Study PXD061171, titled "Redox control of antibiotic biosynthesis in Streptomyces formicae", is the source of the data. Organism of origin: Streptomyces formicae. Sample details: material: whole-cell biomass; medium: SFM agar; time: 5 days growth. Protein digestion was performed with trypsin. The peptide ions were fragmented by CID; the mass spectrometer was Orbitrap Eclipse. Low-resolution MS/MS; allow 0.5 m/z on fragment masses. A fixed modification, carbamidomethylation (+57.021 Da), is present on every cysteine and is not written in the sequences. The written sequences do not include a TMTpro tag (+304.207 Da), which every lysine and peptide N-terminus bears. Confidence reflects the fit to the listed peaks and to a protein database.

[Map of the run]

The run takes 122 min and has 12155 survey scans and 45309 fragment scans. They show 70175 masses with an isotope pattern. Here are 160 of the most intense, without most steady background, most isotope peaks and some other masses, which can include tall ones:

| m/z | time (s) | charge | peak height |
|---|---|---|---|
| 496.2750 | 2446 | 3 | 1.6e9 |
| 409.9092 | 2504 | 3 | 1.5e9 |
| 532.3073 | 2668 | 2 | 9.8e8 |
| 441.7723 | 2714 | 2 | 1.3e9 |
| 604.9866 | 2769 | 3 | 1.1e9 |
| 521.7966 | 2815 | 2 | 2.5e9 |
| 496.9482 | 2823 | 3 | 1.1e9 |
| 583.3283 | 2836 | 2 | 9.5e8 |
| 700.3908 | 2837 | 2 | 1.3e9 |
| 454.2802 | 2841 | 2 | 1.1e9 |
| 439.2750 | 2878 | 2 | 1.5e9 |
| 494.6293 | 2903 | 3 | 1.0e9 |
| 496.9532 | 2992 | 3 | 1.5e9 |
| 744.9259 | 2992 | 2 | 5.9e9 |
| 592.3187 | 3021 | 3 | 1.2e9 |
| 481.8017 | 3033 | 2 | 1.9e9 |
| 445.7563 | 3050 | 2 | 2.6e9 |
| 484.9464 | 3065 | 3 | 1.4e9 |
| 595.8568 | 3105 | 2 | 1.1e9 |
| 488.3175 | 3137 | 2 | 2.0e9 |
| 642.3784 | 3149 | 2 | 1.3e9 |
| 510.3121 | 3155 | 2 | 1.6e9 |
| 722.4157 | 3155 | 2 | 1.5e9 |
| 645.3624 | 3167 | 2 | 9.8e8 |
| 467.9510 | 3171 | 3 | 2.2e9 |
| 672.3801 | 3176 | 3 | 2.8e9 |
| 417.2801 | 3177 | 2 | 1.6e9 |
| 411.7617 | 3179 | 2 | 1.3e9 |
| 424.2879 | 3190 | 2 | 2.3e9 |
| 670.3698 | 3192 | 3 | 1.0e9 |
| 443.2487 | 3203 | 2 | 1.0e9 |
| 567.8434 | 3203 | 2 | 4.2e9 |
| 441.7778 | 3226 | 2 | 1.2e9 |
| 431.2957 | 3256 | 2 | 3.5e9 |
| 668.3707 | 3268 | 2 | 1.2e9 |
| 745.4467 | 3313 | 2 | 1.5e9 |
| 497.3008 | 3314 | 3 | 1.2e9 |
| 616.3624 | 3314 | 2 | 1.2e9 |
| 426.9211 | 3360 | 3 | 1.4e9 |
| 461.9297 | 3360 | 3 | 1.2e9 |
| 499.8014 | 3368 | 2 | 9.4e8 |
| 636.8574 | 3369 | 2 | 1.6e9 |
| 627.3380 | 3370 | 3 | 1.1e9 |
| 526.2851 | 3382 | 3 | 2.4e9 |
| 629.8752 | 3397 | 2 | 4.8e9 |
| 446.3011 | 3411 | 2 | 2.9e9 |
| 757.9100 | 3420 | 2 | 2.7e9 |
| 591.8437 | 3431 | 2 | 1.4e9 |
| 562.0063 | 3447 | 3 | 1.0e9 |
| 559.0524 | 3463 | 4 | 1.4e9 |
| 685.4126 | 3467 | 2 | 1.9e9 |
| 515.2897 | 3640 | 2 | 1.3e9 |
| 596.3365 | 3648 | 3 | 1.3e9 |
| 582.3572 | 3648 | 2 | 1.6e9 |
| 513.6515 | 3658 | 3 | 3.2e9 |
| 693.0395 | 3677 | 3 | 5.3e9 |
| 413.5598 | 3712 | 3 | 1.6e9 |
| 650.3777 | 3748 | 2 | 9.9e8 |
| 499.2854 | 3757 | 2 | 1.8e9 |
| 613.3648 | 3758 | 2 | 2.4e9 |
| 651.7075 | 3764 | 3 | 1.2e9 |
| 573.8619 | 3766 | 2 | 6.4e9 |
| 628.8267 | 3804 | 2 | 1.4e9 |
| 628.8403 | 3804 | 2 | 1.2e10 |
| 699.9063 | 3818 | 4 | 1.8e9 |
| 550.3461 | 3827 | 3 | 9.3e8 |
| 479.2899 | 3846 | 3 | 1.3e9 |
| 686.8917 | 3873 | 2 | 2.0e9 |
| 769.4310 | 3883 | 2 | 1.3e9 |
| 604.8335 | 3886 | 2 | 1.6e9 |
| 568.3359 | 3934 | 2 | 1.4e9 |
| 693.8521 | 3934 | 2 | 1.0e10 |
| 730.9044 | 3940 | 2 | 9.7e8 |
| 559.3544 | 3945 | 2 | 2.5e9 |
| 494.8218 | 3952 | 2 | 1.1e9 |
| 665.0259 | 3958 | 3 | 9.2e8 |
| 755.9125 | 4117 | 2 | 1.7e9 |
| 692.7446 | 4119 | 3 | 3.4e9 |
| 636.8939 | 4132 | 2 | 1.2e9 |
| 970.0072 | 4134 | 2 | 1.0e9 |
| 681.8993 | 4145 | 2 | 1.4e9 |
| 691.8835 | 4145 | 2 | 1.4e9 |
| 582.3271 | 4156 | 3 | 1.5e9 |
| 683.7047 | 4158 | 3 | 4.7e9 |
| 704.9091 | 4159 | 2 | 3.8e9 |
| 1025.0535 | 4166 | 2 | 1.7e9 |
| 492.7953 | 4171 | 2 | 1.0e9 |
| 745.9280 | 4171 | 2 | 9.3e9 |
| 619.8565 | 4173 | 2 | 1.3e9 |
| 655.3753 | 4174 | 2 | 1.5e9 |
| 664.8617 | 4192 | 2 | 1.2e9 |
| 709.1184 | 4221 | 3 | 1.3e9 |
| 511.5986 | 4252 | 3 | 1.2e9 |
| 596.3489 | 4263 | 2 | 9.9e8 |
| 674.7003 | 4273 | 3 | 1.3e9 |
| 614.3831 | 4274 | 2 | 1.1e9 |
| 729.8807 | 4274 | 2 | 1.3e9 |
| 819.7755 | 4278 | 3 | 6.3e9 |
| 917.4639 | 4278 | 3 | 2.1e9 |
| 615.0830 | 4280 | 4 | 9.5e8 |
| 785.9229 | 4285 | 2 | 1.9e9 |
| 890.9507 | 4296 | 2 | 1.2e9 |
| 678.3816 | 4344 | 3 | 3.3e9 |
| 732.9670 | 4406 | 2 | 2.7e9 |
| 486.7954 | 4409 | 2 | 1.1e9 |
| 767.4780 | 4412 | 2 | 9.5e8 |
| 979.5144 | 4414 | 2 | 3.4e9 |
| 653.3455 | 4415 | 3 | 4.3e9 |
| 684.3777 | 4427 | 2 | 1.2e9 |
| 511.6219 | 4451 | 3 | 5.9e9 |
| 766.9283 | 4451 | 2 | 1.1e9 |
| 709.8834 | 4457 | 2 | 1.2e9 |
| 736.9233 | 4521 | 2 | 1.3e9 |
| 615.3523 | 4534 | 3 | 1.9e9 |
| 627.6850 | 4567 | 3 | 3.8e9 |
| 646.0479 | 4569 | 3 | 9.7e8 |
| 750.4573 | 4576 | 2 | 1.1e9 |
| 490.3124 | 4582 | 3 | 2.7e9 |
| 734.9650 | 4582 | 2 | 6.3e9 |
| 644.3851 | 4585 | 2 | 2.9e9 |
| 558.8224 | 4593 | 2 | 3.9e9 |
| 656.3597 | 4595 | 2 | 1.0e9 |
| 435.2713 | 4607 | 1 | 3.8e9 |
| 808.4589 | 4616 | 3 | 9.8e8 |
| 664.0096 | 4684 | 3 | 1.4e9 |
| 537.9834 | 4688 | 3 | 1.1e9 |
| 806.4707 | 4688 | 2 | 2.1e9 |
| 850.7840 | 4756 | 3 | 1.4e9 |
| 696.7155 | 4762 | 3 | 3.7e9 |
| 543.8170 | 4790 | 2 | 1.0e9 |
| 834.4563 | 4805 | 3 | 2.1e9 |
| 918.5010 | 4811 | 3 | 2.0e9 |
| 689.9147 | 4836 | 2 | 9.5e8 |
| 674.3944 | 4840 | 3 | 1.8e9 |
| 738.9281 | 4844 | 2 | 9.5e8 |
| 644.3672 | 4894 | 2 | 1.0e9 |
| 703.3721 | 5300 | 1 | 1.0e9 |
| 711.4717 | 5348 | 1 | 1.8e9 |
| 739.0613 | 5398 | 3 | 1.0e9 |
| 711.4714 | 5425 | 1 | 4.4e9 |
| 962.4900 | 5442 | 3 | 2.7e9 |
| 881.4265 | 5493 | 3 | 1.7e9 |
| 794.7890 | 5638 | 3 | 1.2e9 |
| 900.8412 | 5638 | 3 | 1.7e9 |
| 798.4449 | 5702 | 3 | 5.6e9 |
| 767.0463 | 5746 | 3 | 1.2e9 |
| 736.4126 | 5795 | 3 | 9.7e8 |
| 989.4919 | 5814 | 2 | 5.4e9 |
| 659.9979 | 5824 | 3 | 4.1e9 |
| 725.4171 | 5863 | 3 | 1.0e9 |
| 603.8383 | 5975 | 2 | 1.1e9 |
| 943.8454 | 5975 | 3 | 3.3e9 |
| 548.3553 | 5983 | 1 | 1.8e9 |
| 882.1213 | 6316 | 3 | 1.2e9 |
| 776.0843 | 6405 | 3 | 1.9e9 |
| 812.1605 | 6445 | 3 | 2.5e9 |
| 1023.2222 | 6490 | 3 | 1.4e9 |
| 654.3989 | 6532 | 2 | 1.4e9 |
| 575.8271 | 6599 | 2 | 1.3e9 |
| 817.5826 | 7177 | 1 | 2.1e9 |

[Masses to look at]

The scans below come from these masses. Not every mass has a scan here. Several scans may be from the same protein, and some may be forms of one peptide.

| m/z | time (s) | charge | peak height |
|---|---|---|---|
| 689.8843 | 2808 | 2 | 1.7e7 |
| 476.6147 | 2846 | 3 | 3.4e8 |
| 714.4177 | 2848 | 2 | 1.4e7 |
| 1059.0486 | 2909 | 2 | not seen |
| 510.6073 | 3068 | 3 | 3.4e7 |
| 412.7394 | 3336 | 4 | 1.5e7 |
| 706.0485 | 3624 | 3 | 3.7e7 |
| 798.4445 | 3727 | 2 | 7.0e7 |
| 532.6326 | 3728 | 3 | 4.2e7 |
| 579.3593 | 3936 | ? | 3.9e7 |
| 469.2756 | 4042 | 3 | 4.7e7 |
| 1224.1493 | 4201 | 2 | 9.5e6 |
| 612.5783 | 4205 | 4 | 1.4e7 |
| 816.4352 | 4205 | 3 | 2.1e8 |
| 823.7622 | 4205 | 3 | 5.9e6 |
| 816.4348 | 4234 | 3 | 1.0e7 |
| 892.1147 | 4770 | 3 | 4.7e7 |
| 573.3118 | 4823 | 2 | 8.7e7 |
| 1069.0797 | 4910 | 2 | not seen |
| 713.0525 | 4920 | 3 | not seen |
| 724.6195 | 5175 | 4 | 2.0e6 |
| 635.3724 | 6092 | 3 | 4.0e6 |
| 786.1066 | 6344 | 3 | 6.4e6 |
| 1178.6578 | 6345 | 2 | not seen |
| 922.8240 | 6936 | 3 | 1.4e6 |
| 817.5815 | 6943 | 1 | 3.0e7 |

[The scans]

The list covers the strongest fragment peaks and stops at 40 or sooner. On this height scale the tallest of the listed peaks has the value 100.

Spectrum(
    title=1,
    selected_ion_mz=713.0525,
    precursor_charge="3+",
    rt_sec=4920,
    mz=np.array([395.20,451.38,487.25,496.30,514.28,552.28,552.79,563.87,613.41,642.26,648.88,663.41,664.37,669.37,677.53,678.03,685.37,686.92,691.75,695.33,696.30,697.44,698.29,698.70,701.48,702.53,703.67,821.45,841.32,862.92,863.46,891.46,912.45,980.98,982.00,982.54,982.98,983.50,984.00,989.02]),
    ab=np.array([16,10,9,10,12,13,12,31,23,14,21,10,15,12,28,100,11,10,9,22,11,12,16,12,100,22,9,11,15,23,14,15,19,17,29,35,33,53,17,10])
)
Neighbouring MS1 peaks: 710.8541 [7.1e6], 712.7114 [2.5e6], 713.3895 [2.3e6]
Peptide call: LAGGVPVEVVADETTGYR
Confidence: highly likely, 90%
Peak annotations: 395.20 = y_3, 496.30 = y_4, 841.32 = y_7, 912.45 = y_8, 563.87 = b_9^2, 613.41 = b_10^2, 648.88 = b_11^2, 821.45 = b_14^2, 982.00 = b_17^2

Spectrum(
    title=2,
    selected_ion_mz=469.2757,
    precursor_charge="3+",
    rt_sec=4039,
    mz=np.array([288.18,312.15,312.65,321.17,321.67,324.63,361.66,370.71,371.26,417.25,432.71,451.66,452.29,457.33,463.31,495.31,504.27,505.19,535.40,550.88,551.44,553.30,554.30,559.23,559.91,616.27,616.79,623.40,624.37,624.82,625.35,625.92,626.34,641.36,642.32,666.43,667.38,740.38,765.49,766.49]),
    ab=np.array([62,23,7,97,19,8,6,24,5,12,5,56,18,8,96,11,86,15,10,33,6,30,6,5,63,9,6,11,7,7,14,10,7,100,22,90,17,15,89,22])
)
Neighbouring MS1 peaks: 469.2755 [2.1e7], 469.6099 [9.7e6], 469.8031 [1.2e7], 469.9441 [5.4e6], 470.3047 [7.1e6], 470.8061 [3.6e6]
Peptide call: FTLVHSELR
Confidence: almost certain, 99%
Peak annotations: 288.18 = y_2, 417.25 = y_3, 504.27 = y_4, 641.36 = y_5, 321.17 = y_5^2, 740.38 = y_6, 370.71 = y_6^2, 452.29 = b_1, 553.30 = b_2, 666.43 = b_3, 765.49 = b_4, 451.66 = b_5^2, 495.31 = b_6^2, 559.91 = b_7^2, 616.27 = b_8^2, 361.66 = y_6-H2O^2, 535.40 = b_2-H2O, 550.88 = b_7-H2O^2, 463.31 = prec-H2O^3, 505.19 = y_4 iso1, 554.30 = b_2 iso1, 642.32 = y_5 iso1, 667.38 = b_3 iso1, 766.49 = b_4 iso1

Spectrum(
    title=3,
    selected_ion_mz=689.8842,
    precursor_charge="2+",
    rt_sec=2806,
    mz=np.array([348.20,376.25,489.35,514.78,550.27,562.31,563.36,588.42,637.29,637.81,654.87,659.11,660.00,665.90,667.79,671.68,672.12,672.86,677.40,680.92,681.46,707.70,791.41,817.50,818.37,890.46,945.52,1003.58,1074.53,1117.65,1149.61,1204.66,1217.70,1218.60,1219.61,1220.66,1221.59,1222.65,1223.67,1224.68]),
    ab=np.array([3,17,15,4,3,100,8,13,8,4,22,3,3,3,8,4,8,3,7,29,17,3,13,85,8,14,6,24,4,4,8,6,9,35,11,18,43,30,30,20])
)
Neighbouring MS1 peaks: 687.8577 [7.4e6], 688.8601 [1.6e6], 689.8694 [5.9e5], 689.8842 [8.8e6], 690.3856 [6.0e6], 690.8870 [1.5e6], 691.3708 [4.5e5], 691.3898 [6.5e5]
Peptide call: ALVNDGATASR
Confidence: almost certain, 99%
Peak annotations: 562.31 = y_6, 677.40 = y_7, 791.41 = y_8, 890.46 = y_9, 1003.58 = y_10, 376.25 = b_1, 489.35 = b_2, 588.42 = b_3, 817.50 = b_5, 945.52 = b_7, 1117.65 = b_9, 1204.66 = b_10, 348.20 = a_1, 680.92 = prec-H2O^2, 563.36 = y_6 iso1, 818.37 = b_5 iso1

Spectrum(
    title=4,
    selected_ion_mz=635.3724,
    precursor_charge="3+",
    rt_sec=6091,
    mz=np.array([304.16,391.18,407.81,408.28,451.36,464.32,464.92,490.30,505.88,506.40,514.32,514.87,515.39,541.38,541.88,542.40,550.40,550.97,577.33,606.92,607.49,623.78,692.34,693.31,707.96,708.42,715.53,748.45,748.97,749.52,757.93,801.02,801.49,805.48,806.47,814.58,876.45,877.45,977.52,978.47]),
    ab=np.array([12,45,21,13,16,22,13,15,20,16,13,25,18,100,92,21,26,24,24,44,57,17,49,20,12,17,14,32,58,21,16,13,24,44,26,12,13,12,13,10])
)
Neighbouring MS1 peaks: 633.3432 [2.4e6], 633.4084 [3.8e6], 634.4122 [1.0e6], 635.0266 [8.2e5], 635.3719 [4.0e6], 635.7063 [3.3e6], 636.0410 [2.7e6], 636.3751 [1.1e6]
Peptide call: TPVLVLTALDSVSER
Confidence: about even, 50%
Not ruled out: TPVIVLTALDSVSER - about even, 50%
The sequence fits with Ile and with Leu.
Peak annotations, taking the likeliest candidate: 304.16 = y_2, 391.18 = y_3, 490.30 = y_4, 577.33 = y_5, 692.34 = y_6, 805.48 = y_7, 876.45 = y_8, 977.52 = y_9, 715.53 = b_4, 814.58 = b_5, 514.87 = b_7^2, 550.40 = b_8^2, 606.92 = b_9^2, 708.42 = b_11^2, 757.93 = b_12^2, 801.02 = b_13^2, 505.88 = b_7-H2O^2, 541.38 = b_8-H2O^2, 748.45 = b_12-H2O^2, 693.31 = y_6 iso1, 806.47 = y_7 iso1

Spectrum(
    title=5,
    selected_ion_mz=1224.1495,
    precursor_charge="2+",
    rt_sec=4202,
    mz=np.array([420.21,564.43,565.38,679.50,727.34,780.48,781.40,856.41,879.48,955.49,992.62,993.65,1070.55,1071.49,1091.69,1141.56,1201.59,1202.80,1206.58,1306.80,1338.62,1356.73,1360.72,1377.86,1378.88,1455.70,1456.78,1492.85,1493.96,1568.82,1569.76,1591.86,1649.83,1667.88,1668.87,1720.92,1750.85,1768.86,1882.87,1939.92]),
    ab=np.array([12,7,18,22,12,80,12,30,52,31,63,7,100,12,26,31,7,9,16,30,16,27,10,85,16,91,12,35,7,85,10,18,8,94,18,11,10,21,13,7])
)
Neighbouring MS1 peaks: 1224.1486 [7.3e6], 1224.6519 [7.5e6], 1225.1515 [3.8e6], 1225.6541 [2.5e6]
Peptide call: DSGYEVDASQVLVTNGGK
Confidence: almost certain, 99%
Peak annotations: 565.38 = y_3, 679.50 = y_4, 780.48 = y_5, 879.48 = y_6, 992.62 = y_7, 1091.69 = y_8, 1306.80 = y_10, 1377.86 = y_11, 1492.85 = y_12, 1591.86 = y_13, 1720.92 = y_14, 420.21 = b_1, 564.43 = b_3, 727.34 = b_4, 856.41 = b_5, 955.49 = b_6, 1070.55 = b_7, 1141.56 = b_8, 1356.73 = b_10, 1455.70 = b_11, 1568.82 = b_12, 1667.88 = b_13, 1768.86 = b_14, 1882.87 = b_15, 1939.92 = b_16, 1201.59 = y_9-H2O, 1202.80 = y_9-NH3, 1360.72 = y_11-NH3, 1338.62 = b_10-H2O, 1649.83 = b_13-H2O, 1750.85 = b_14-H2O, 781.40 = y_5 iso1, 993.65 = y_7 iso1, 1071.49 = b_7 iso1, 1378.88 = y_11 iso1, 1456.78 = b_11 iso1, 1493.96 = y_12 iso1, 1569.76 = b_12 iso1, 1668.87 = b_13 iso1

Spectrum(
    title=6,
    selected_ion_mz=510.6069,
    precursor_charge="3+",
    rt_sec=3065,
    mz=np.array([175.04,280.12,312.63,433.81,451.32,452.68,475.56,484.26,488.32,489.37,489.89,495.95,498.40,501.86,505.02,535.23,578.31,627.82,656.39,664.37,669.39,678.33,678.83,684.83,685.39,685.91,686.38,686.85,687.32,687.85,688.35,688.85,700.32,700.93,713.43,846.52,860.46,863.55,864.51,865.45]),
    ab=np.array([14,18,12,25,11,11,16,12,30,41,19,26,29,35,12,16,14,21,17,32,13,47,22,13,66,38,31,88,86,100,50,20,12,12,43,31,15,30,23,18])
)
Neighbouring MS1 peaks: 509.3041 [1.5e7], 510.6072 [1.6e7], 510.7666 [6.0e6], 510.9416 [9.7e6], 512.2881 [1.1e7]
Peptide call: YRLEECVTR
Confidence: almost certain, 99%
Peak annotations: 175.04 = y_1, 535.23 = y_4, 664.37 = y_5, 312.63 = b_2^2, 433.81 = b_4^2, 498.40 = b_5^2, 578.31 = b_6^2, 627.82 = b_7^2, 678.33 = b_8^2, 489.37 = b_5-H2O^2, 669.39 = b_8-H2O^2

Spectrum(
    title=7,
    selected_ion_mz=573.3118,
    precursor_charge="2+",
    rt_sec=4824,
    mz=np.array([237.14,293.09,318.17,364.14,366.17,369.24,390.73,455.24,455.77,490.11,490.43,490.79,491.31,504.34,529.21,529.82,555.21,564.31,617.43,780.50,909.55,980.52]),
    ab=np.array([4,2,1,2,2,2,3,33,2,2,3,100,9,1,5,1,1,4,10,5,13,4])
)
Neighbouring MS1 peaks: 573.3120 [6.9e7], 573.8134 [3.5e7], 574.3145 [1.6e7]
Peptide call: QAIYEAF
Confidence: almost certain, 99%
Peak annotations: 237.14 = y_2, 366.17 = y_3, 529.21 = y_4, 504.34 = b_2, 617.43 = b_3, 780.50 = b_4, 909.55 = b_5, 980.52 = b_6, 564.31 = prec-H2O^2

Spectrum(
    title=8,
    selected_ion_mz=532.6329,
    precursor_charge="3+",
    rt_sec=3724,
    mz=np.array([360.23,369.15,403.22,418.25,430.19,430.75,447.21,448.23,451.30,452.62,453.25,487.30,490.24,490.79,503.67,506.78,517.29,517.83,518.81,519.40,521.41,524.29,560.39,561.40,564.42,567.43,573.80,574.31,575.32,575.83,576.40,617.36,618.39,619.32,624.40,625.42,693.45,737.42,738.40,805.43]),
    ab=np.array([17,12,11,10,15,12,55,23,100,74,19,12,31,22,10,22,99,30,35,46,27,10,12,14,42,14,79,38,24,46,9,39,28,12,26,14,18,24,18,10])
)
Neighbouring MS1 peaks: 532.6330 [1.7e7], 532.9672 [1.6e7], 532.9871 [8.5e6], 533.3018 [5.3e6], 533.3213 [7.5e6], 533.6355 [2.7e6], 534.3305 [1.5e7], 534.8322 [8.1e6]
Peptide call: YGVLNQGISANR
Confidence: highly likely, 90%
Peak annotations: 360.23 = y_3, 447.21 = y_4, 560.39 = y_5, 617.36 = y_6, 624.40 = b_3, 737.42 = b_4, 490.24 = b_6^2, 518.81 = b_7^2, 575.83 = b_8^2, 430.19 = y_4-NH3 or y_8^2, 448.23 = y_4 iso1

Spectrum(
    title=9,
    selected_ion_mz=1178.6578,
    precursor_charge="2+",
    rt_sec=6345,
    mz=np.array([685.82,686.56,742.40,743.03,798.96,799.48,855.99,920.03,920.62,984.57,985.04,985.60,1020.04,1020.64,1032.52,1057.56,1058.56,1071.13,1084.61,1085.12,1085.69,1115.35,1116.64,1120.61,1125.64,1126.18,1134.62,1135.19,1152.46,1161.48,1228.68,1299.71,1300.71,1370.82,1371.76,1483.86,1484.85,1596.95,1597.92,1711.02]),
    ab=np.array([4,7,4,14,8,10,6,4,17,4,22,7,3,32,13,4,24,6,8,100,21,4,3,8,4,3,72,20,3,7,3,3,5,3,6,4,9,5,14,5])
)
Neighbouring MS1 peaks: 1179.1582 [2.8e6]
Peptide call: RPQNSVELAALILEEAEVA
Confidence: almost certain, 99%
Peak annotations: 1057.56 = y_10, 686.56 = b_3, 1228.68 = b_8, 1299.71 = b_9, 1483.86 = b_11, 1596.95 = b_12, 798.96 = b_12^2, 985.04 = b_15^2, 1084.61 = b_17^2, 1134.62 = b_18^2

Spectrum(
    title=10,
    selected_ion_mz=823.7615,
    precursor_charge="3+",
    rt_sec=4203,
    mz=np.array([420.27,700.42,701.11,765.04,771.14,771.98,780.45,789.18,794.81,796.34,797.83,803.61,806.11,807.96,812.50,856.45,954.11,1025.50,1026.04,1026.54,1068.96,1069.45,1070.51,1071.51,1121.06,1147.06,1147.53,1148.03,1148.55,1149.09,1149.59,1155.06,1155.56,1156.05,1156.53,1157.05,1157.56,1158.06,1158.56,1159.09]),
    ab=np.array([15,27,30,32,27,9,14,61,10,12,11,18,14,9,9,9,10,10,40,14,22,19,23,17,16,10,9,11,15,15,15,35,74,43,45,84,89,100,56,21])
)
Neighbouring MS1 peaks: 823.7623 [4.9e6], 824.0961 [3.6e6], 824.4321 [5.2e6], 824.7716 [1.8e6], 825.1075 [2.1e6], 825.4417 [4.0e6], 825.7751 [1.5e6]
Peptide call: no reliable match

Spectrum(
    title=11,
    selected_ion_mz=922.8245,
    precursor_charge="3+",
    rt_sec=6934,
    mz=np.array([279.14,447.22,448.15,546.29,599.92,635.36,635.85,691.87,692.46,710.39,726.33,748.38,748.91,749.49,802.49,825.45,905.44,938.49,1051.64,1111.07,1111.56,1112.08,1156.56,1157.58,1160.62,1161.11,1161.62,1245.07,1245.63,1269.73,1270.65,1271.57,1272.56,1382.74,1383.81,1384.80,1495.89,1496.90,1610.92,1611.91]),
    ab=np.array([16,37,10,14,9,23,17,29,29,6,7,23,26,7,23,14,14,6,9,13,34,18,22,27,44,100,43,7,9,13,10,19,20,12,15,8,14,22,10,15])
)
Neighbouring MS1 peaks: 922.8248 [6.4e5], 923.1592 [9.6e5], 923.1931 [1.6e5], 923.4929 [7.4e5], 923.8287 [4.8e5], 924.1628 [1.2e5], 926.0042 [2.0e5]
Peptide call: QAIYEAFAAILDPGDEVIVPAPY
Confidence: highly likely, 90%
Peak annotations: 279.14 = y_2, 447.22 = y_4, 546.29 = y_5, 1156.56 = y_11, 1271.57 = y_12, 599.92 = b_8^2, 1269.73 = b_9, 635.36 = b_9^2, 1382.74 = b_10, 691.87 = b_10^2, 1495.89 = b_11, 748.91 = b_11^2, 1610.92 = b_12, 1111.56 = b_18^2, 1161.11 = b_19^2, 1245.07 = b_21^2, 448.15 = y_4 iso1, 1270.65 = b_9 iso1

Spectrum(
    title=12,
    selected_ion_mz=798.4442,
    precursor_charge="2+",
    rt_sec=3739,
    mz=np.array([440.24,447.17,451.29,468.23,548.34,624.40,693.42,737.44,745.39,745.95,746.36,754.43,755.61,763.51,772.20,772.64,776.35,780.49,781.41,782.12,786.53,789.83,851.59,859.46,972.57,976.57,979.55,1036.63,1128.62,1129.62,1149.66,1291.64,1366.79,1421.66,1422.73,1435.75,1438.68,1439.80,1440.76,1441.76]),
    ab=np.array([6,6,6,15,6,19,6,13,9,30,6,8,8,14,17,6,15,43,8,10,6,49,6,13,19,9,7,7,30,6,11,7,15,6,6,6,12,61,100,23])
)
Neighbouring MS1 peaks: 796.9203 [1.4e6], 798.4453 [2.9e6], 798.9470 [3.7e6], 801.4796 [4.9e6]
Same neutral mass as scan 8, in a different charge state and at about the same time. Recurring here: scan 8's b_3, b_4 and y_4.
Peptide call: YGVLNQGISANR
Confidence: almost certain, 99%
Peak annotations: 447.17 = y_4, 745.39 = y_7, 859.46 = y_8, 972.57 = y_9, 1128.62 = y_11, 468.23 = b_1, 624.40 = b_3, 737.44 = b_4, 851.59 = b_5, 979.55 = b_6, 1036.63 = b_7, 1149.66 = b_8, 1421.66 = b_11, 440.24 = a_1, 789.83 = prec-H2O^2, 1129.62 = y_11 iso1, 1422.73 = b_11 iso1

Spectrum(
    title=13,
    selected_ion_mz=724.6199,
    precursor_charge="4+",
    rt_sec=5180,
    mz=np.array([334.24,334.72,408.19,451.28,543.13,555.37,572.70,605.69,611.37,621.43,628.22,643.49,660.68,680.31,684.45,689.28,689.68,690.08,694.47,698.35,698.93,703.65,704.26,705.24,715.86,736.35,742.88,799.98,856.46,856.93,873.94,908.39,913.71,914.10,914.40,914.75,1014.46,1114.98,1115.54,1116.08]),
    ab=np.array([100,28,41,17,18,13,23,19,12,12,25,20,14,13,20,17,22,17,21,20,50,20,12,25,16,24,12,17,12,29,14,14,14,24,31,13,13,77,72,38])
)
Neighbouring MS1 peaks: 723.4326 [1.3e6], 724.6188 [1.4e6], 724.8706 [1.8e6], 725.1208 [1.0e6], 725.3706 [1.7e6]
Peptide call: DNSDYDAVLDFDAVLRDPARPAR
Confidence: highly likely, 90%
Peak annotations: 334.24 = y_6^2, 611.37 = y_11^2, 408.19 = y_11^3, 742.88 = y_13^2, 799.98 = y_14^2, 856.93 = y_15^2, 628.22 = y_17^3, 621.43 = b_3, 736.35 = b_4, 1014.46 = b_6, 1114.98 = b_17^2, 914.10 = b_14-H2O^2

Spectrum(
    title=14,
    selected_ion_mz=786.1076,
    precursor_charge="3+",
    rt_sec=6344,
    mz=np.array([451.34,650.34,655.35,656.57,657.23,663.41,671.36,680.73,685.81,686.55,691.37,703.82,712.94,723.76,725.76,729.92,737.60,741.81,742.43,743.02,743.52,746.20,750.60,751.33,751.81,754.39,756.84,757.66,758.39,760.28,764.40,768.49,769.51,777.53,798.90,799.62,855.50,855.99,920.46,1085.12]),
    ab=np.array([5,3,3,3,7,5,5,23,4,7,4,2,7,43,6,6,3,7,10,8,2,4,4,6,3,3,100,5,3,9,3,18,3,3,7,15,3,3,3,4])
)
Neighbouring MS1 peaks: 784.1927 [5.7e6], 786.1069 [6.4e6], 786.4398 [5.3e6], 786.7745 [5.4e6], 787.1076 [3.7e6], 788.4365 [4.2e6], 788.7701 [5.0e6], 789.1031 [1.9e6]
Peptide call: RPQNSVELAALILEEAEVA
Confidence: more likely than not, 70%
Peak annotations: 760.28 = y_7, 650.34 = b_9^2, 742.43 = b_11^2 or y_7-H2O

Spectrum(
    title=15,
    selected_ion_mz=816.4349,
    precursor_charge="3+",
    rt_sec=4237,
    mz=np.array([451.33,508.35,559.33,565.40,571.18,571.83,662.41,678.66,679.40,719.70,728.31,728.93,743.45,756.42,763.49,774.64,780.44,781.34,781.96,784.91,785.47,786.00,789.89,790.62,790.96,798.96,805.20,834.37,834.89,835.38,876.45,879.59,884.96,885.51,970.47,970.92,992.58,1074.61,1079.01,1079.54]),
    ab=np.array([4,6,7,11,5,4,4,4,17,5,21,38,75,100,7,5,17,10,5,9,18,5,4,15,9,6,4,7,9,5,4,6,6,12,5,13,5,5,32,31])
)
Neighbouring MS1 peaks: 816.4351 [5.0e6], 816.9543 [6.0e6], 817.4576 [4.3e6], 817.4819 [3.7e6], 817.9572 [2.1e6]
Same neutral mass as scan 5, in a different charge state. Recurring here: scan 5's y_3, y_4, y_5, y_6 and y_7.
Peptide call: DSGYEVDASQVLVTNGGK
Confidence: highly likely, 90%
Peak annotations: 451.33 = y_1, 508.35 = y_2, 565.40 = y_3, 679.40 = y_4, 780.44 = y_5, 879.59 = y_6, 992.58 = y_7, 728.31 = b_11^2, 784.91 = b_12^2, 834.89 = b_13^2, 884.96 = b_14^2, 970.47 = b_16^2, 662.41 = y_4-NH3, 763.49 = y_5-NH3, 1074.61 = y_8-NH3, 781.34 = y_5 iso1

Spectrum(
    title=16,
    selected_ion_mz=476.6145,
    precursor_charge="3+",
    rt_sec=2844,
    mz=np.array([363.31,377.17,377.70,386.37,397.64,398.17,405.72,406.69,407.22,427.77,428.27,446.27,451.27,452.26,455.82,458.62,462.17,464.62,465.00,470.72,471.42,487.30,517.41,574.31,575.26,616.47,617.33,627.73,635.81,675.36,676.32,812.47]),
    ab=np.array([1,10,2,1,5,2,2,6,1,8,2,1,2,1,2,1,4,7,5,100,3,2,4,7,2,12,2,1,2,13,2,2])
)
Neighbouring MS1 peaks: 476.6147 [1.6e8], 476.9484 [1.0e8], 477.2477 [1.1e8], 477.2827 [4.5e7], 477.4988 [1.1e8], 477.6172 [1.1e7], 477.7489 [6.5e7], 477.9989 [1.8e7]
Peptide call: LVVHTSTGGPR
Confidence: almost certain, 99%
Peak annotations: 487.30 = y_5, 574.31 = y_6, 675.36 = y_7, 812.47 = y_8, 406.69 = y_8^2, 517.41 = b_2, 616.47 = b_3, 377.17 = b_4^2, 427.77 = b_5^2, 471.42 = b_6^2, 470.72 = prec-H2O^3, 575.26 = y_6 iso1, 617.33 = b_3 iso1, 676.32 = y_7 iso1

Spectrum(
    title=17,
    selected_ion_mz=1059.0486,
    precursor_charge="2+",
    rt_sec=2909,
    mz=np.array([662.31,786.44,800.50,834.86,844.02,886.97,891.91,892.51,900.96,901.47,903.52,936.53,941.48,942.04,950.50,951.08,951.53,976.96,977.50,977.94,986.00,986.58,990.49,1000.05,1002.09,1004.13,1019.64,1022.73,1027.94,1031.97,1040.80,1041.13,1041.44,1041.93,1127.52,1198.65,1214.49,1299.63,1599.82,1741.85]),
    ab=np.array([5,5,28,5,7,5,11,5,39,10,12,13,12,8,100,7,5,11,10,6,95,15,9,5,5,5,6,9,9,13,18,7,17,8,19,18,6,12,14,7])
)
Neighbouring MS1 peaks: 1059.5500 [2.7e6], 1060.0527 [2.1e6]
Peptide call: AATNLQSHATSNVSNVAQ
Confidence: almost certain, 99%
Peak annotations: 1214.49 = y_12, 1741.85 = y_17, 662.31 = b_4, 903.52 = b_6, 1198.65 = b_9, 1299.63 = b_10, 1599.82 = b_13, 844.02 = b_14^2, 900.96 = b_15^2, 950.50 = b_16^2, 986.00 = b_17^2, 901.47 = y_9-H2O, 800.50 = b_13^2 or y_8-H2O, 990.49 = y_10 or b_7, 1127.52 = y_11 or b_8

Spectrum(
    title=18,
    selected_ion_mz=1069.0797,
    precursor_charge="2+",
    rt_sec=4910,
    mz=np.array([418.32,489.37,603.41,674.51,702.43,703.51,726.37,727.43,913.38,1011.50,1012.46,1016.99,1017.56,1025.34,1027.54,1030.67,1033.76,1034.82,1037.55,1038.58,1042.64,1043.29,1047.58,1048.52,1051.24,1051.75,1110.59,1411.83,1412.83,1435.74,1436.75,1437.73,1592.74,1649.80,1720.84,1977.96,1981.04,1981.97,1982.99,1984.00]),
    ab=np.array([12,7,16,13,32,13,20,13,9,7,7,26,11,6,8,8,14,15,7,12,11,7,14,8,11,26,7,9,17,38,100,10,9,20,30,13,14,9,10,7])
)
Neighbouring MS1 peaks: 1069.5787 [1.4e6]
Peptide call: LAGGVPVEVVADETTGYR
Confidence: highly likely, 90%
Peak annotations: 726.37 = y_6, 1011.50 = y_9, 1110.59 = y_10, 1435.74 = y_13, 418.32 = b_1, 489.37 = b_2, 603.41 = b_4, 702.43 = b_5, 1027.54 = b_8, 1411.83 = b_12, 674.51 = a_5, 703.51 = b_5 iso1

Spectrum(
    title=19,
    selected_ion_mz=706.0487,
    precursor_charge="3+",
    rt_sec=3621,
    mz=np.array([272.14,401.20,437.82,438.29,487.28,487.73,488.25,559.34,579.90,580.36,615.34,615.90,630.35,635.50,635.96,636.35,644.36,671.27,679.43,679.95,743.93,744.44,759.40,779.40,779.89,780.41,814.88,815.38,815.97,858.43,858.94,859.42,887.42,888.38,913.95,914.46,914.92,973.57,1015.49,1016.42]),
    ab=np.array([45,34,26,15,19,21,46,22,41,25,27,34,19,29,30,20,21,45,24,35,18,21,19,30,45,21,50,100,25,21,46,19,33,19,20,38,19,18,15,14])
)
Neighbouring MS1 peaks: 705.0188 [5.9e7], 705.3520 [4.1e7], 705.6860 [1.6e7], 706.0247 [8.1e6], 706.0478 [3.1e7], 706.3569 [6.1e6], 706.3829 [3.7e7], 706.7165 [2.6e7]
Peptide call: IGGATVAVQGAGAEAASEPR
Confidence: highly likely, 90%
Peak annotations: 272.14 = y_2, 401.20 = y_3, 488.25 = y_4, 559.34 = y_5, 630.35 = y_6, 759.40 = y_7, 887.42 = y_9, 1015.49 = y_11, 973.57 = b_8, 487.28 = b_8^2, 579.90 = b_10^2, 615.34 = b_11^2, 644.36 = b_12^2, 679.43 = b_13^2, 743.93 = b_14^2, 779.89 = b_15^2, 815.38 = b_16^2, 858.94 = b_17^2, 913.95 = b_18-H2O^2, 888.38 = y_9 iso1

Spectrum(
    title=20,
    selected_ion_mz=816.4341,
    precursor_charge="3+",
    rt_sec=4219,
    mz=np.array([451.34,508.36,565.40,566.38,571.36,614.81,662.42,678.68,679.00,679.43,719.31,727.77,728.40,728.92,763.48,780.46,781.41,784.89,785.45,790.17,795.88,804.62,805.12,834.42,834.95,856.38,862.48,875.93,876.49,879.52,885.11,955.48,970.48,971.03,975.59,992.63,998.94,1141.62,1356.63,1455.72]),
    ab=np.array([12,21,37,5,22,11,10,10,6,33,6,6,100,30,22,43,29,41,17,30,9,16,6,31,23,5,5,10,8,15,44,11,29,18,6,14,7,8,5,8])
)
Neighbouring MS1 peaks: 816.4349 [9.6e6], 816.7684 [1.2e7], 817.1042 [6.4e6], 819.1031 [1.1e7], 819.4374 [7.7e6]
Same precursor as scan 15 and at about the same time. Recurring here: scan 15's b_16^2, y_1, y_2, y_3, y_4, y_5, y_6 and y_7.
Peptide call: DSGYEVDASQVLVTNGGK
Confidence: almost certain, 99%
Peak annotations: 451.34 = y_1, 508.36 = y_2, 565.40 = y_3, 679.43 = y_4, 780.46 = y_5, 879.52 = y_6, 992.63 = y_7, 856.38 = b_5, 955.48 = b_6, 1141.62 = b_8, 571.36 = b_8^2, 614.81 = b_9^2, 1356.63 = b_10, 678.68 = b_10^2, 1455.72 = b_11, 728.40 = b_11^2, 784.89 = b_12^2, 834.42 = b_13^2, 885.11 = b_14^2, 970.48 = b_16^2, 998.94 = b_17^2, 662.42 = y_4-NH3, 763.48 = y_5-NH3, 862.48 = y_6-NH3, 975.59 = y_7-NH3, 719.31 = b_11-H2O^2, 875.93 = b_14-H2O^2, 566.38 = y_3 iso1

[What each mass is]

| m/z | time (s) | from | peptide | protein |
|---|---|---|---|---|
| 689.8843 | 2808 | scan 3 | ALVNDGATASR | Protein kinase family protein (A0ABY3WUA7) |
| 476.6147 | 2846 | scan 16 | LVVHTSTGGPR | Acylhydrolase (A0A291QJN2) |
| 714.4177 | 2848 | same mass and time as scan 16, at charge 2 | LVVHTSTGGPR | Acylhydrolase (A0A291QJN2) |
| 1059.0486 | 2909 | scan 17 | AATNLQSHATSNVSNVAQ | Aminotransferase (A0A291QEE0) |
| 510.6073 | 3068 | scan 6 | YRLEECVTR | Protein kinase family protein (A0ABY3WUA7) |
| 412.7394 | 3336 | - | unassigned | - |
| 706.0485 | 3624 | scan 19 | IGGATVAVQGAGAEAASEPR | Acylhydrolase (A0A291QJN2) |
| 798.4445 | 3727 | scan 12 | YGVLNQGISANR | Acylhydrolase (A0A291QJN2) |
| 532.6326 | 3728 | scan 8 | YGVLNQGISANR | Acylhydrolase (A0A291QJN2) |
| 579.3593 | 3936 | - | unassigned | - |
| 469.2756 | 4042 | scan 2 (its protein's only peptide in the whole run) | FTLVHSELR | HAD-IC family P-type ATPase (A0ABY3WT71) (rests on one peptide) |
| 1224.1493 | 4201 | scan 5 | DSGYEVDASQVLVTNGGK | Aminotransferase (A0A291QEE0) |
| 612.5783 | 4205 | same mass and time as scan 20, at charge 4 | DSGYEVDASQVLVTNGGK | Aminotransferase (A0A291QEE0) |
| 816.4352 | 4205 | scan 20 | DSGYEVDASQVLVTNGGK | Aminotransferase (A0A291QEE0) |
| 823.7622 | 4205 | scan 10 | unassigned | - |
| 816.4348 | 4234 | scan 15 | DSGYEVDASQVLVTNGGK | Aminotransferase (A0A291QEE0) |
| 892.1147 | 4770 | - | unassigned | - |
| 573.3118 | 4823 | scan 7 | QAIYEAF | Aminotransferase (A0A291QEE0) |
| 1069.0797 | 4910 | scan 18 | LAGGVPVEVVADETTGYR | Aminotransferase (A0A291QEE0) |
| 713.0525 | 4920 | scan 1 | LAGGVPVEVVADETTGYR | Aminotransferase (A0A291QEE0) |
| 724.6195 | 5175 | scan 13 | DNSDYDAVLDFDAVLRDPARPAR | Acylhydrolase (A0A291QJN2) |
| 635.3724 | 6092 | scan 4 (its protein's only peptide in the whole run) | TPVLVLTALDSVSER (I or L uncertain) | Tricarboxylate transport transcriptional regulator TctD (A0A291QFS0) (rests on one peptide) |
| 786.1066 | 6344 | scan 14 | RPQNSVELAALILEEAEVA (uncertain) | Aminotransferase (A0A291QEE0), if the peptide is right |
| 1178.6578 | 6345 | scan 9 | RPQNSVELAALILEEAEVA | Aminotransferase (A0A291QEE0) |
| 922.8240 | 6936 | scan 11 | QAIYEAFAAILDPGDEVIVPAPY | Aminotransferase (A0A291QEE0) |
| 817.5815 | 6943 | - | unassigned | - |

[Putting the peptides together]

- Scans 1, 5, 7, 9, 11, 15, 17, 18 and 20: 6 peptides of Aminotransferase (KY5_4777c, A0A291QEE0). These scans cover residues 105-145, 155-172, 280-297 and 362-380 of its 420 residues. Scan 14 may belong here too.
- Scans 3 and 6: 2 peptides of Protein kinase family protein (J4032_36525, A0ABY3WUA7). These scans cover residues 73-81 and 284-294 of its 574 residues.
- Scans 8, 12, 13, 16 and 19: 4 peptides of Acylhydrolase (KY5_6656c, A0A291QJN2). These scans cover residues 243-253, 269-288, 421-432 and 536-558 of its 590 residues.